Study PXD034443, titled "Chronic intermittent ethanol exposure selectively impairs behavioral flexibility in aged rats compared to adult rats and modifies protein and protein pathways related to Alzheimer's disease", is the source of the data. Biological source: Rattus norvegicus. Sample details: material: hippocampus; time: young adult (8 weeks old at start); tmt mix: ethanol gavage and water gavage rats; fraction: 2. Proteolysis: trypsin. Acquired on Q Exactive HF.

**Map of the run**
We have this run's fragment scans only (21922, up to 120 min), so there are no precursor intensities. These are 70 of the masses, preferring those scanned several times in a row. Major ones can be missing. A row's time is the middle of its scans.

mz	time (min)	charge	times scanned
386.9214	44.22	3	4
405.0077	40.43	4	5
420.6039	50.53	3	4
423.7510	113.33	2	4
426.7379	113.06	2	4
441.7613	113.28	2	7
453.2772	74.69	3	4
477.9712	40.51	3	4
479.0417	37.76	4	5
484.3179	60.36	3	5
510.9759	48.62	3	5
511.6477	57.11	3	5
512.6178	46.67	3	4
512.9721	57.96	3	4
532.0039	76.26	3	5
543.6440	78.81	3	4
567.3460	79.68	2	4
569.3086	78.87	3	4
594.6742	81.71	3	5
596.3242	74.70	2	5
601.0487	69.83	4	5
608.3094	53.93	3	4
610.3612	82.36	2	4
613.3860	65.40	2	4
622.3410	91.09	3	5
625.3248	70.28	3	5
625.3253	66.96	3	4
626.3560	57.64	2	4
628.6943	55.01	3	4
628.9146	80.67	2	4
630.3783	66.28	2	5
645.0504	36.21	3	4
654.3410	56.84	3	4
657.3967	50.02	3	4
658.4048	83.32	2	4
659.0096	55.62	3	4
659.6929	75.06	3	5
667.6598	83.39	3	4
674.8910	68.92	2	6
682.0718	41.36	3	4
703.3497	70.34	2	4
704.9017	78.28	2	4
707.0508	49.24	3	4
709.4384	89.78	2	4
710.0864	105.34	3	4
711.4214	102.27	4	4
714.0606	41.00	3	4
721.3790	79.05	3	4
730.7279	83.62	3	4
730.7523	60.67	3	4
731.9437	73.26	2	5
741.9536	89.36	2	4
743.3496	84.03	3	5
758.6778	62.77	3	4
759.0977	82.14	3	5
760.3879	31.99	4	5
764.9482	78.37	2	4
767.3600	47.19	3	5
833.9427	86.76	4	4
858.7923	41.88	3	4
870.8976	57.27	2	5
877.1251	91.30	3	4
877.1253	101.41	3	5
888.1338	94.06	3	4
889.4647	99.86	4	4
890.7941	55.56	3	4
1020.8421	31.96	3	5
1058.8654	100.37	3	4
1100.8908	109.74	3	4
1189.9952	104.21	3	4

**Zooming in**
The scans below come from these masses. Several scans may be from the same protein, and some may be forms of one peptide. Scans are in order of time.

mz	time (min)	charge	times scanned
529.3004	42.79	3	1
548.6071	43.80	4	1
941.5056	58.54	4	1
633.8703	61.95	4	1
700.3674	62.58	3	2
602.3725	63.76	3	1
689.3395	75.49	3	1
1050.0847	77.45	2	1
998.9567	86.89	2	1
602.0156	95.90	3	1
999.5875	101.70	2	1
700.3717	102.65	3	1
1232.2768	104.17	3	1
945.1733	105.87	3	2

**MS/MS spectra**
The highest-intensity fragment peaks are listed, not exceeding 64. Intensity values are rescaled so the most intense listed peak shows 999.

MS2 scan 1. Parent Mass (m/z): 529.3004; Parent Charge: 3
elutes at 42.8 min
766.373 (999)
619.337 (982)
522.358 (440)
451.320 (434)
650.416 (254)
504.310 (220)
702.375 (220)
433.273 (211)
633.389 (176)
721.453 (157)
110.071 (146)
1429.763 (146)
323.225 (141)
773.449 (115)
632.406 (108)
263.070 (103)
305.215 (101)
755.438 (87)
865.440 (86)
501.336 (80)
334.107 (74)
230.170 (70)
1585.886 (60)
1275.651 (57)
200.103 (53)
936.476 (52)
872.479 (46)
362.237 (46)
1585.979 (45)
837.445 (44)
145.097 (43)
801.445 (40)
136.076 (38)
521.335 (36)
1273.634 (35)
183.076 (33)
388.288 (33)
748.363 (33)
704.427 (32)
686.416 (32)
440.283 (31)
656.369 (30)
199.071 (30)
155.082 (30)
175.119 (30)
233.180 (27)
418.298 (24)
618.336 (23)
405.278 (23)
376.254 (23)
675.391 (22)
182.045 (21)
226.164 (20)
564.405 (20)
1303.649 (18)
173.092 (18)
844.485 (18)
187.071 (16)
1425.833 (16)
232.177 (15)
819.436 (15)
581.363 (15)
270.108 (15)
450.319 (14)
What each peak is: y1 (451.320), y1++ (226.164), y2 (522.358), y3 (650.416), y4 (721.453), b1 (362.237), b2 (433.273), b3 (504.310), b4 (619.337), b5 (766.373), b6 (865.440), b7 (936.476), y3-H2O (632.406), y3-NH3 (633.389), y4-NH3 (704.427), b5-CH4SO (702.375), b5-H2O (748.363), b6-CH4SO (801.445), b7-CH4SO (872.479), a2 (405.278), a6 (837.445), parent (1585.886), AD internal (187.071), AQ internal (200.103), DM[Oxidation] internal (263.070), ADM[Oxidation] internal (334.107), intact tag (305.215)
Best match: [TMTpro]-GAADM[Oxidation]VAQAK[TMTpro]
How sure: almost certain, 99%
From: Dihydropyrimidinase-related protein 4 (Dpysl4, Q62951)

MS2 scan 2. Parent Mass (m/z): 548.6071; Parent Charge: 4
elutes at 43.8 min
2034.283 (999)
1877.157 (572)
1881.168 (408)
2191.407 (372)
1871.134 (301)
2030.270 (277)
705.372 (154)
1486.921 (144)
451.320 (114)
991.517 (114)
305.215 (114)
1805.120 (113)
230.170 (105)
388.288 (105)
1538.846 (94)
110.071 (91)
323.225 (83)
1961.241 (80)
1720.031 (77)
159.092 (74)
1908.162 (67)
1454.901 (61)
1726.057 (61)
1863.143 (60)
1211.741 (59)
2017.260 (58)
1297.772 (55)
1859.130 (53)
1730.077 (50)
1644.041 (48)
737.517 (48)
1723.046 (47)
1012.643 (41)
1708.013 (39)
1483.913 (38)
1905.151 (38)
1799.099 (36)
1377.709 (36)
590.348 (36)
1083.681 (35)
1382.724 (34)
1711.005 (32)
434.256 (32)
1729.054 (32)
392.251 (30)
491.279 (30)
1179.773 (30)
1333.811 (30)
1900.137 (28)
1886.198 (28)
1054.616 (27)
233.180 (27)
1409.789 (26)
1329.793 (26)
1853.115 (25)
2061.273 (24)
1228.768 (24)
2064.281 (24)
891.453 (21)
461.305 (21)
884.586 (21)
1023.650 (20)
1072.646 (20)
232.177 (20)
What each peak is: y1 (451.320), y5 (1179.773), y7 (1454.901), b1 (737.517), b2 (884.586), b3 (1012.643), b4 (1083.681), b5 (1211.741), b6 (1644.041), parent (2191.407), intact tag (305.215)
Best match: [TMTpro]-K[TMTpro]FQAQK[TMTpro]PK[TMTpro]
How sure: highly likely, 90%
From: Leydig cell tumor 10 kDa protein (Q05310)

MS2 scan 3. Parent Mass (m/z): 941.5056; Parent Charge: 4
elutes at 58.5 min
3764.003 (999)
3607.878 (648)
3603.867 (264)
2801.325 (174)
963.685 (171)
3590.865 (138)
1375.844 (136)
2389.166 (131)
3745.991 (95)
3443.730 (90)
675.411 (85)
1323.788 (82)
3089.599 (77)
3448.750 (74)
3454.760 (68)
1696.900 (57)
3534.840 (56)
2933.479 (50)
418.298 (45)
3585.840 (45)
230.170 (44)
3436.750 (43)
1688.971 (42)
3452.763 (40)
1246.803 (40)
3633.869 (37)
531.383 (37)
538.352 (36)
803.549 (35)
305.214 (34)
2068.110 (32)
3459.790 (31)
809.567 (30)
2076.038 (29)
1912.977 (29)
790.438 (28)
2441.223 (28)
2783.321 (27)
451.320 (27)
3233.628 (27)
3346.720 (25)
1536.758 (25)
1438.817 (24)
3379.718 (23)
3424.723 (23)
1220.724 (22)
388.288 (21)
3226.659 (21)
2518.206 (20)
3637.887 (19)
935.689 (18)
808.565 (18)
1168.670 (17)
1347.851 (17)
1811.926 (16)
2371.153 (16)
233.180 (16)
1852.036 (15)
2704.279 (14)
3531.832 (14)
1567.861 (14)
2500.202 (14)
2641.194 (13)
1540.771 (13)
What each peak is: none made
Best match: unknown

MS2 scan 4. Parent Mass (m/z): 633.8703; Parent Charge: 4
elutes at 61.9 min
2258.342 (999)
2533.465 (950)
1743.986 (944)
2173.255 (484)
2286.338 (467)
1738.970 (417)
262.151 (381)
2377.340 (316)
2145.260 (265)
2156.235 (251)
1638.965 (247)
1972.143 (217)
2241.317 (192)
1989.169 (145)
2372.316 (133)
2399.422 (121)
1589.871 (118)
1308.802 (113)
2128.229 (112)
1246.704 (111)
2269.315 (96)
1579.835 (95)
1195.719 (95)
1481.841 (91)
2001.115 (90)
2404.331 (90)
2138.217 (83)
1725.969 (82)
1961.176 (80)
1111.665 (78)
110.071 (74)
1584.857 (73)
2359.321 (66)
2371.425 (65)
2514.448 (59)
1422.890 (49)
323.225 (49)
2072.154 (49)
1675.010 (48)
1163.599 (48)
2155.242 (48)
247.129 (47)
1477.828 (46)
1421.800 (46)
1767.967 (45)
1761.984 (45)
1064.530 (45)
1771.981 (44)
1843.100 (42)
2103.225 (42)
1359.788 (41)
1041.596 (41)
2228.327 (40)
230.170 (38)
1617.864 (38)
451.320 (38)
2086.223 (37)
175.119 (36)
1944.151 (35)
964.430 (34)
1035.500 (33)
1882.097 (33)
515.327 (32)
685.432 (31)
What each peak is: y2 (247.129), y13 (1421.800), y16 (1761.984), y19 (2001.115), y20 (2072.154), b8 (1111.665), b16 (1989.169), b17 (2086.223), b18 (2173.255), b19 (2286.338), b20 (2399.422), y16-H2O (1743.986), b2-NH3 (515.327), b13-NH3 (1675.010), b15-NH3 (1843.100), b16-NH3 (1972.143), b18-H2O (2155.242), b18-NH3 (2156.235), b19-NH3 (2269.315), a16 (1961.176), a18 (2145.260), a19 (2258.342), a20 (2371.425)
Best match: [TMTpro]-RAPAAPSRPTIIRPAEPSLLD
How sure: highly likely, 90%
From: Dynamin-2 (Dnm2, P39052)

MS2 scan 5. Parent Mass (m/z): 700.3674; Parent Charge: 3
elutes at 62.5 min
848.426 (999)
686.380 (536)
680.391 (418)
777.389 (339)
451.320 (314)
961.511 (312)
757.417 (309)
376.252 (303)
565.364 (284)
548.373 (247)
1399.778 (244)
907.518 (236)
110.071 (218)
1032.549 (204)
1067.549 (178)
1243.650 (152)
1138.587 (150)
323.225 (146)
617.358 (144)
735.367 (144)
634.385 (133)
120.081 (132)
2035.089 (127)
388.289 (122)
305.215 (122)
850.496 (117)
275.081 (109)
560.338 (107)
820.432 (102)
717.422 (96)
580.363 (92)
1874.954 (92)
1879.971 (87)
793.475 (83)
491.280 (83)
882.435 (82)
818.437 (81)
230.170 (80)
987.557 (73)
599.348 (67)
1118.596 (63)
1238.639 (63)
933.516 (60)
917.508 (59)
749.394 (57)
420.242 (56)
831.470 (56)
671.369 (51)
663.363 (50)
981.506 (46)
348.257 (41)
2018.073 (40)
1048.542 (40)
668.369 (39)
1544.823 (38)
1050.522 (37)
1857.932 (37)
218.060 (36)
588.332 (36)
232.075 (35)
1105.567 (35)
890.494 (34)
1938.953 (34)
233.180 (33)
What each peak is: y1 (451.320), y2 (565.364), y3 (680.391), y4 (793.475), y5 (850.496), y6 (907.518), y7 (1067.549), y8 (1138.587), b1 (376.252), b3 (560.338), b4 (617.358), b5 (777.389), b6 (848.426), b7 (961.511), b8 (1032.549), y3-NH3 (663.363), y6-NH3 (890.494), y7-NH3 (1050.522), b4-H2O (599.348), a1 (348.257), a5 (749.394), a6 (820.432), a7 (933.516), GC[Carbamidomethyl] internal (218.060), C[Carbamidomethyl]A internal (232.075), C[Carbamidomethyl]GG internal (275.081), intact tag (305.215)
Best match: [TMTpro]-APSGC[Carbamidomethyl]AIAC[Carbamidomethyl]GGLDNK[TMTpro]
How sure: almost certain, 99%
From: Guanine nucleotide-binding protein subunit beta-5 (Gnb5, P62882)

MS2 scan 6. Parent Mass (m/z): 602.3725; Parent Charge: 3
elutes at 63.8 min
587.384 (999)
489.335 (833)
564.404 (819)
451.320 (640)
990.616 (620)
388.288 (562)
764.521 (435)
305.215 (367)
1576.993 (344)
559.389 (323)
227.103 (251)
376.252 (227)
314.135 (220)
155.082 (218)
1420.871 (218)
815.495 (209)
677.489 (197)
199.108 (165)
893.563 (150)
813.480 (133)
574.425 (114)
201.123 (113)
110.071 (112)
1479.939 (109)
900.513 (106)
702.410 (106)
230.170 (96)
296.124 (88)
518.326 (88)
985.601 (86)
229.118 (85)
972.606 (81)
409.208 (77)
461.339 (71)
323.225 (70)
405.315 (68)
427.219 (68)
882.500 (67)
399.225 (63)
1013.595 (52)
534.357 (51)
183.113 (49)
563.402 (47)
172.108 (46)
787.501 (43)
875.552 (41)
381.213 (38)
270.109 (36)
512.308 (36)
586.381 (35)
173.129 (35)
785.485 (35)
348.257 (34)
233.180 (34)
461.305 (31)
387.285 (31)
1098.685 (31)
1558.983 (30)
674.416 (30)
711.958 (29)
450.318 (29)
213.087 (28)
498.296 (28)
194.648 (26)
What each peak is: y1 (451.320), y2 (564.404), y3 (677.489), y4 (764.521), y5 (893.563), y6 (990.616), y7++ (711.958), y8 (1479.939), y9 (1576.993), b2 (229.118), b5 (815.495), y5-H2O (875.552), y6-H2O (972.606), y9-H2O (1558.983), a2 (201.123), a5 (787.501), DPG internal (270.109), PES-H2O internal (296.124), PES internal (314.135), PESI internal (427.219), PGK[TMTpro] internal (587.384), DPGK[TMTpro] internal (702.410), PGK[TMTpro]PE internal (813.480), PGK[TMTpro]PES internal (900.513), intact tag (305.215)
Best match: LDPGK[TMTpro]PESILK[TMTpro]
How sure: almost certain, 99%
From: LRP chaperone MESD (Mesd, Q5U2R7)

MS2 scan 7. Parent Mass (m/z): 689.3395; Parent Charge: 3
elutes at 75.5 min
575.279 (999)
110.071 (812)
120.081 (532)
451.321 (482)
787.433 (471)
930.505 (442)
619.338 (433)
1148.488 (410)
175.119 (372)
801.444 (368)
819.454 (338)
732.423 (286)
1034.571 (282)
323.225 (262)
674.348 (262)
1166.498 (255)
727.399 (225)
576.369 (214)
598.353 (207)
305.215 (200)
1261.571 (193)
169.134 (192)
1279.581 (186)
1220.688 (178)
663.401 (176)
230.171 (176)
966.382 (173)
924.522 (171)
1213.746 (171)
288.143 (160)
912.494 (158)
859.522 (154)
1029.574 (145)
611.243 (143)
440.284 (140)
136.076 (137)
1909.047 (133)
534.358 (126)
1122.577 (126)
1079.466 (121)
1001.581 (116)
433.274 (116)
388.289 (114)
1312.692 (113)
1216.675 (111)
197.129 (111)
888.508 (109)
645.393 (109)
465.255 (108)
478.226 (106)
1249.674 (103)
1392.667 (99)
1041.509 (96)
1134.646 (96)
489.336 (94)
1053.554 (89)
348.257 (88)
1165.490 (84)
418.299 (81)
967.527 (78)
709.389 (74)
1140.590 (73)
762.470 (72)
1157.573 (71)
What each peak is: y1 (175.119), y4 (478.226), y5 (575.279), y5++ (288.143), y6 (674.348), y7 (787.433), b6 (611.243), b9 (966.382), b10 (1079.466), b11 (1166.498), b12 (1279.581), b13 (1392.667), b11-H2O (1148.488), b12-H2O (1261.571), imm. H (110.071)
Best match: SGVDDHPEELSLLVPTSDR
How sure: almost certain, 99%
From: Dysbindin domain-containing protein 2 (Dbndd2, A0ABK0LCG8)

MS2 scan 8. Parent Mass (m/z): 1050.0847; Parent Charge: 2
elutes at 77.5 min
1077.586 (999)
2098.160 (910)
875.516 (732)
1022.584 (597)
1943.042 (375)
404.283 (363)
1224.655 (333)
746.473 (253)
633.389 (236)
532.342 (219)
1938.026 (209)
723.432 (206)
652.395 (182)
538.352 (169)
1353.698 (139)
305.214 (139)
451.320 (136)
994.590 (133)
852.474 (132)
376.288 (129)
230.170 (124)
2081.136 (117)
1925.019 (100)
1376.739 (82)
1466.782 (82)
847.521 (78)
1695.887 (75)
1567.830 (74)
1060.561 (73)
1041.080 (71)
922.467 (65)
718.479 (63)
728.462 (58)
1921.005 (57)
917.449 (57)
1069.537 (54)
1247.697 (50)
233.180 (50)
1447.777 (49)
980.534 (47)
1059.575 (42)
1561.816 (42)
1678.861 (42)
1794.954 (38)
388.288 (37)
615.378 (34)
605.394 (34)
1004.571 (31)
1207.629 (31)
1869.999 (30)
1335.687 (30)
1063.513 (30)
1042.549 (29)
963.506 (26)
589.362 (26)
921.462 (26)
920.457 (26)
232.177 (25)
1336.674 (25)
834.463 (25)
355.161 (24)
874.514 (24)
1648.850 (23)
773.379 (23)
What each peak is: y1 (451.320), y2 (538.352), y3 (652.395), y4 (723.432), y5 (852.474), y6 (980.534), y7 (1077.586), y8 (1224.655), y9 (1353.698), y10 (1466.782), y11 (1567.830), y12 (1695.887), b1 (404.283), b2 (532.342), b3 (633.389), b4 (746.473), b5 (875.516), b6 (1022.584), b8 (1247.697), b9 (1376.739), b10 (1447.777), b11 (1561.816), b12 (1648.850), y5-H2O (834.463), y6-NH3 (963.506), y7-H2O (1059.575), y7-NH3 (1060.561), y8-NH3 (1207.629), y9-H2O (1335.687), y9-NH3 (1336.674), y12-NH3 (1678.861), b3-H2O (615.378), b4-H2O (728.462), b6-H2O (1004.571), a1 (376.288), a3 (605.394), a4 (718.479), a5 (847.521), a6 (994.590), parent-H2O++ (1041.080), PQE internal (355.161), intact tag (305.214)
Best match: [TMTpro]-VQTLEFPQEANSK[TMTpro]
How sure: almost certain, 99%
From: small monomeric GTPase (Rab33a, D3ZCU8)

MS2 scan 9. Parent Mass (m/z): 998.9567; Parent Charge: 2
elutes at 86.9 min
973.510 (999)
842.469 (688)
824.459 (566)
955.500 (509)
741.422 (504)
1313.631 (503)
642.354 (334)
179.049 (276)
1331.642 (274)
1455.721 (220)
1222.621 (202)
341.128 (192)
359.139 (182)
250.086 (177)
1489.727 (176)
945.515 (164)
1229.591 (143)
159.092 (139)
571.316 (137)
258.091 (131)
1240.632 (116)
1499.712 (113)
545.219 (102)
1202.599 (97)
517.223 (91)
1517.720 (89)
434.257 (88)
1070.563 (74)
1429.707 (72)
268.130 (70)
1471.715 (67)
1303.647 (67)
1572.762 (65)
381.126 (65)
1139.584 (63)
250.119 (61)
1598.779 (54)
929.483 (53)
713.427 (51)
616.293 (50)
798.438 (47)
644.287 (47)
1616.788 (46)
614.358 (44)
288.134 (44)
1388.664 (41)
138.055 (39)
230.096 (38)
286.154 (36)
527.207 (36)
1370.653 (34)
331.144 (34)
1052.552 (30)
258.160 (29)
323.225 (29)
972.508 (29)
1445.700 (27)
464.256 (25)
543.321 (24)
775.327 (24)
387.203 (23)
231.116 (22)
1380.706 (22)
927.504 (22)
What each peak is: y1 (179.049), y2 (250.086), y3 (381.126), b1 (434.257), b2 (571.316), b3 (642.354), b4 (741.422), b5 (842.469), b6 (973.510), b7 (1070.563), b9 (1331.642), b10 (1517.720), b11 (1616.788), b5-H2O (824.459), b6-H2O (955.500), b7-H2O (1052.552), b9-H2O (1313.631), b10-H2O (1499.712), b11-H2O (1598.779), a2 (543.321), a3 (614.358), a4 (713.427), a6 (945.515), a9 (1303.647), a10 (1489.727), PC[Carbamidomethyl]-CO internal (230.096), VM internal (231.116), PC[Carbamidomethyl] internal (258.091), WV-CO internal (258.160), WV internal (286.154), TW internal (288.134), PC[Carbamidomethyl]T-H2O internal (341.128), PC[Carbamidomethyl]T internal (359.139), TWV internal (387.203), PC[Carbamidomethyl]TW internal (545.219), PC[Carbamidomethyl]TWV internal (644.287), PC[Carbamidomethyl]TWVM internal (775.327), imm. W (159.092)
Best match: [TMTpro]-EHAVTMPC[Carbamidomethyl]TWVMAC[Carbamidomethyl]
How sure: almost certain, 99%
From: Guanine nucleotide-binding protein subunit beta-5 (Gnb5, P62882)

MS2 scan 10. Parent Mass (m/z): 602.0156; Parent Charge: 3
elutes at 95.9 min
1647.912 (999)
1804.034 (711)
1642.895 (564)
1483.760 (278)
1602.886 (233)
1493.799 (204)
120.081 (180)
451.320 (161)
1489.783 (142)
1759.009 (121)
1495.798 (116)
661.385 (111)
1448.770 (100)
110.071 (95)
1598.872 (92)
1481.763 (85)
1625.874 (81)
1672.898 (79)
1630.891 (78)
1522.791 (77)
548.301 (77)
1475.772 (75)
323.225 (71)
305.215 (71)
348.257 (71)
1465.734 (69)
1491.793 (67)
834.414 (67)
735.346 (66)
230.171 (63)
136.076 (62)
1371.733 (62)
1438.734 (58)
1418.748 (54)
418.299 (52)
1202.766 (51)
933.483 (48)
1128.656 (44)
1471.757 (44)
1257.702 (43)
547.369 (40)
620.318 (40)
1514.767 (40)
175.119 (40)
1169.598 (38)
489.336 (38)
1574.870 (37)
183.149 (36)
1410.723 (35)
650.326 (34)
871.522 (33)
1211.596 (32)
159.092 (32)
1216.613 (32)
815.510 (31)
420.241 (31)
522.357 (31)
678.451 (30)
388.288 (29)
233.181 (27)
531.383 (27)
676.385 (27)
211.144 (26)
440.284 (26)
What each peak is: y1 (451.320), y2 (522.357), y7 (1128.656), y8 (1257.702), b1 (418.299), b3 (676.385), b7 (1169.598), parent (1804.034), intact tag (305.215)
Best match: [TMTpro]-LEETLEQLAK[TMTpro] and a sodium ion in place of a proton (+21.982 Da), position not fixed by the fragments
How sure: about even, 40%
Alternatives: other (about even, 60%)
From: Oxysterol-binding protein (Osbp, D4A9D8), if the peptide is right

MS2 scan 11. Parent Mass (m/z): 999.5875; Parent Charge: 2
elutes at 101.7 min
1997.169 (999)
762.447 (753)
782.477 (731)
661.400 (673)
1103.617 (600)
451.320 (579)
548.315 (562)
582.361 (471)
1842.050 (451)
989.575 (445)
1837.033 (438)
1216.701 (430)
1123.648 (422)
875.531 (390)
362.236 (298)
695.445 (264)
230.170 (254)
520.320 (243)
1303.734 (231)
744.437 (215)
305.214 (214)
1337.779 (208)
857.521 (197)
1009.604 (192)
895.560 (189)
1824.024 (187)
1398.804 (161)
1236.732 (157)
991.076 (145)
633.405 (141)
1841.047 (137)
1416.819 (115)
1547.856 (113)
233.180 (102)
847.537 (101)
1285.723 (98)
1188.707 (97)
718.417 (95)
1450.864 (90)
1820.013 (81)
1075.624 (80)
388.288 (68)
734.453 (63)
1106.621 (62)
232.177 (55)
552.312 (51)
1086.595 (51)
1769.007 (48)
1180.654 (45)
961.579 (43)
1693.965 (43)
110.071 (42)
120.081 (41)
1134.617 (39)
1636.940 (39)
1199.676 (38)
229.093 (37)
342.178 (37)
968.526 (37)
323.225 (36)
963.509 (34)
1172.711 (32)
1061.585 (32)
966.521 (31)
What each peak is: y1 (451.320), y2 (582.361), y3 (695.445), y4 (782.477), y5 (895.560), y6 (1009.604), y7 (1123.648), y8 (1236.732), y9 (1337.779), y10 (1450.864), y11 (1636.940), b1 (362.236), b2 (548.315), b3 (661.400), b4 (762.447), b5 (875.531), b6 (989.575), b7 (1103.617), b8 (1216.701), b9 (1303.734), b10 (1416.819), b11 (1547.856), y7-NH3 (1106.621), b4-H2O (744.437), b5-H2O (857.521), b7-NH3 (1086.595), b8-NH3 (1199.676), b9-H2O (1285.723), b10-H2O (1398.804), a2 (520.320), a3 (633.405), a4 (734.453), a5 (847.537), a6 (961.579), a7 (1075.624), a8 (1188.707), parent-NH3++ (991.076), NN internal (229.093), INN internal (342.178), intact tag (305.214)
Best match: [TMTpro]-GWLTINNISLMK[TMTpro]
How sure: almost certain, 99%
From: Dynamin-2 (Dnm2, P39052)

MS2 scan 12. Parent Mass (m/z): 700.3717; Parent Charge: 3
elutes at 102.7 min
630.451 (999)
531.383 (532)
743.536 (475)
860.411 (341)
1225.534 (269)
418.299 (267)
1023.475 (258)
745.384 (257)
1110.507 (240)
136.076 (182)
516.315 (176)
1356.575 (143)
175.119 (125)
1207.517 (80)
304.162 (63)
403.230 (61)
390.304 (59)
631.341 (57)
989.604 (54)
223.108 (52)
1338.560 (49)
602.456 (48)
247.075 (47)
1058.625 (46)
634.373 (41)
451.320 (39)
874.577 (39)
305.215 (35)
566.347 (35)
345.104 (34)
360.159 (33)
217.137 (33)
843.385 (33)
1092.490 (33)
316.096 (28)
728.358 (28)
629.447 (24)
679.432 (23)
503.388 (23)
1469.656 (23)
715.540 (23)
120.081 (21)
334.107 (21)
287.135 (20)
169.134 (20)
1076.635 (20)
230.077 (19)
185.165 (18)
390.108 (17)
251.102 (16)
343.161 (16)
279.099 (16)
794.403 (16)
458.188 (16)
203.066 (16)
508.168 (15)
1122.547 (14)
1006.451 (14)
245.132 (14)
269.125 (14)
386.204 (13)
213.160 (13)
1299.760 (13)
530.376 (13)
What each peak is: y1 (175.119), y2 (304.162), y3 (403.230), y4 (516.315), y5 (631.341), y6 (745.384), y7 (860.411), y8 (1023.475), y9 (1110.507), y10 (1225.534), y11 (1356.575), y12 (1469.656), b1 (418.299), b2 (531.383), b3 (630.451), b4 (743.536), b5 (874.577), b6 (989.604), b7 (1076.635), y2-NH3 (287.135), y3-NH3 (386.204), y6-NH3 (728.358), y7-NH3 (843.385), y8-NH3 (1006.451), y9-H2O (1092.490), y10-H2O (1207.517), y11-H2O (1338.560), b7-H2O (1058.625), a1 (390.304), a2 (503.388), a3 (602.456), a4 (715.540), IV-CO internal (185.165), DS internal (203.066), IV internal (213.160), IM-CO internal (217.137), SY-CO internal (223.108), DN internal (230.077), IM internal (245.132), MD internal (247.075), SY internal (251.102), YD internal (279.099), MDS-H2O internal (316.096), MDS internal (334.107), NDL internal (343.161), DND internal (345.104), IMD internal (360.159), DNDL internal (458.188), YDND internal (508.168), imm. Y (136.076), intact tag (305.215)
Best match: [TMTpro]-IIVIMDSYDNDLVER
How sure: almost certain, 99%
From: Long-chain-fatty-acid--CoA ligase 1 (Acsl1, P18163)

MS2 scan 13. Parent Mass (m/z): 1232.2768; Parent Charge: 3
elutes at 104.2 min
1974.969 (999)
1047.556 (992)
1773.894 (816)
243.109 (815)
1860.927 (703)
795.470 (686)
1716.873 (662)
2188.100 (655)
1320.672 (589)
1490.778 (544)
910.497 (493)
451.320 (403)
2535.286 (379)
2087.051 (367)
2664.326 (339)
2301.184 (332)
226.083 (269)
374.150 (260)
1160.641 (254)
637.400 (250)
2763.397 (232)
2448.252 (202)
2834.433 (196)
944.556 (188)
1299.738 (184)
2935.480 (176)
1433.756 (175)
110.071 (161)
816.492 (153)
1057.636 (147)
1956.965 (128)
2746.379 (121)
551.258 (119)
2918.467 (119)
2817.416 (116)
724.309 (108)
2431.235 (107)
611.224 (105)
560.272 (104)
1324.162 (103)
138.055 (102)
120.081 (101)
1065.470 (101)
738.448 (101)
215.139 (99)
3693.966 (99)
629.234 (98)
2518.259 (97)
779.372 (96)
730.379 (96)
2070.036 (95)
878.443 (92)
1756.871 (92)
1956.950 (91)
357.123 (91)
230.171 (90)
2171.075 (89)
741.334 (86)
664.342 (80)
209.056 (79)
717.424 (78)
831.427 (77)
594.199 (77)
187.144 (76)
What each peak is: y1 (451.320), y2 (637.400), y3 (738.448), y4 (795.470), y5 (910.497), y6 (1047.556), y7 (1160.641), y8 (1320.672), y9 (1433.756), y10 (1490.778), y12 (1716.873), y13 (1773.894), y14 (1860.927), y15 (1974.969), b2 (243.109), b3 (374.150), y13-NH3 (1756.871), y13-H2O++ (878.443), y15-H2O (1956.950), y16-H2O (2070.036), y17-H2O (2171.075), y19-H2O (2431.235), y20-H2O (2518.259), y21-H2O++ (1324.162), y22-H2O (2746.379), y23-H2O (2817.416), y24-H2O (2918.467), b2-NH3 (226.083), b3-NH3 (357.123), b6-NH3 (629.234), b7-H2O (741.334), TL-CO internal (187.144), TL internal (215.139), imm. H (110.071), imm. F (120.081)
Best match: NQMNGTLTAVESFLTINSGPEGLC[Carbamidomethyl]IHDGTWK[TMTpro]
How sure: almost certain, 99%
From: Saccharopine dehydrogenase-like oxidoreductase (Sccpdh, Q6AY30)

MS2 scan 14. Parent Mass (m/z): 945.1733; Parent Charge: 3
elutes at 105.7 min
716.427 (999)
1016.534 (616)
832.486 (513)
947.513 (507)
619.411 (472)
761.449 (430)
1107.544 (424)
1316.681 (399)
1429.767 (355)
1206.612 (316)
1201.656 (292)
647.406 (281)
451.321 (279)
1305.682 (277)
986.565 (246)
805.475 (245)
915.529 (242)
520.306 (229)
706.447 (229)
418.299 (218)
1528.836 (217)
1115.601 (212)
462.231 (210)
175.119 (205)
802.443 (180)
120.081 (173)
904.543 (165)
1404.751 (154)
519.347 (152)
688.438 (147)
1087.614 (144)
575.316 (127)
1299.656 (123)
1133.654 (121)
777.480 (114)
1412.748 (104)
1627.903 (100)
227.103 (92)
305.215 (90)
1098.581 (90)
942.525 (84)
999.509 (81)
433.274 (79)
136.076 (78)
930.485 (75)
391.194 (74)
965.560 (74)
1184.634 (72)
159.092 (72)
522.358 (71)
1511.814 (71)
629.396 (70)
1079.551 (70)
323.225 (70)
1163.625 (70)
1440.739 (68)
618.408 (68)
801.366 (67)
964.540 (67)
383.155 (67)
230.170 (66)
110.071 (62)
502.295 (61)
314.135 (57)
What each peak is: y1 (175.119), y3 (391.194), y4 (462.231), y5 (575.316), y7 (802.443), y8 (915.529), y9 (986.565), y10 (1087.614), y11 (1201.656), y12 (1316.681), y13 (1429.767), y14 (1528.836), y15 (1627.903), b1 (418.299), b2 (519.347), b3 (647.406), b4 (761.449), b5 (832.486), b6 (947.513), b7 (1107.544), b8 (1206.612), b9 (1305.682), b10 (1404.751), y11-NH3 (1184.634), y12-NH3 (1299.656), y13-NH3 (1412.748), y14-NH3 (1511.814), b3-H2O (629.396), b6-NH3 (930.485), a3 (619.411), a7 (1079.551), intact tag (305.215)
Best match: [TMTpro]-LTQNADC[Carbamidomethyl]VVVLDNTALNLIATDR
How sure: almost certain, 99%
From: Tubulin gamma-1 chain (Tubg1, P83888)

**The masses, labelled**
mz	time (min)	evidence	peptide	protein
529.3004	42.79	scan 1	[TMTpro]-GAADM[Oxidation]VAQAK[TMTpro]	Dpysl4
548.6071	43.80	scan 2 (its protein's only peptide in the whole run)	[TMTpro]-K[TMTpro]FQAQK[TMTpro]PK[TMTpro]	Leydig cell tumor 10 kDa protein (Q05310) (rests on one peptide)
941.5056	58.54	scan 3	unassigned	-
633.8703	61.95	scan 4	[TMTpro]-RAPAAPSRPTIIRPAEPSLLD	Dnm2
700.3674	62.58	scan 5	[TMTpro]-APSGC[Carbamidomethyl]AIAC[Carbamidomethyl]GGLDNK[TMTpro]	Gnb5
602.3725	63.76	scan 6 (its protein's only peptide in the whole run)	LDPGK[TMTpro]PESILK[TMTpro]	Mesd (rests on one peptide)
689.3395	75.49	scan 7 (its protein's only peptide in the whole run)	SGVDDHPEELSLLVPTSDR	Dbndd2 (rests on one peptide)
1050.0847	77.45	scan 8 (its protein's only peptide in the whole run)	[TMTpro]-VQTLEFPQEANSK[TMTpro]	Rab33a (rests on one peptide)
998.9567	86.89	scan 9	[TMTpro]-EHAVTMPC[Carbamidomethyl]TWVMAC[Carbamidomethyl]	Gnb5
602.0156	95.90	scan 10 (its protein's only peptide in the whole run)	[TMTpro]-LEETLEQLAK[TMTpro] + a sodium ion in place of a proton (+21.982 Da) (site open) (only a guess)	Osbp, if the peptide is right (rests on one peptide)
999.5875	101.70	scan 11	[TMTpro]-GWLTINNISLMK[TMTpro]	Dnm2
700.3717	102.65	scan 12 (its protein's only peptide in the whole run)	[TMTpro]-IIVIMDSYDNDLVER	Acsl1 (rests on one peptide)
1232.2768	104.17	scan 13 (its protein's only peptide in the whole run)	NQMNGTLTAVESFLTINSGPEGLC[Carbamidomethyl]IHDGTWK[TMTpro]	Sccpdh (rests on one peptide)
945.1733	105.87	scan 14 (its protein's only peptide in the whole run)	[TMTpro]-LTQNADC[Carbamidomethyl]VVVLDNTALNLIATDR	Tubg1 (rests on one peptide)

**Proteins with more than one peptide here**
- Scans 4 and 11: 2 peptides of Dynamin-2 (Dnm2, P39052). These scans cover residues 524-535 and 850-870 of its 870 residues.
- Scans 5 and 9: 2 peptides of Guanine nucleotide-binding protein subunit beta-5 (Gnb5, P62882). These scans cover residues 98-111 and 114-128 of its 353 residues.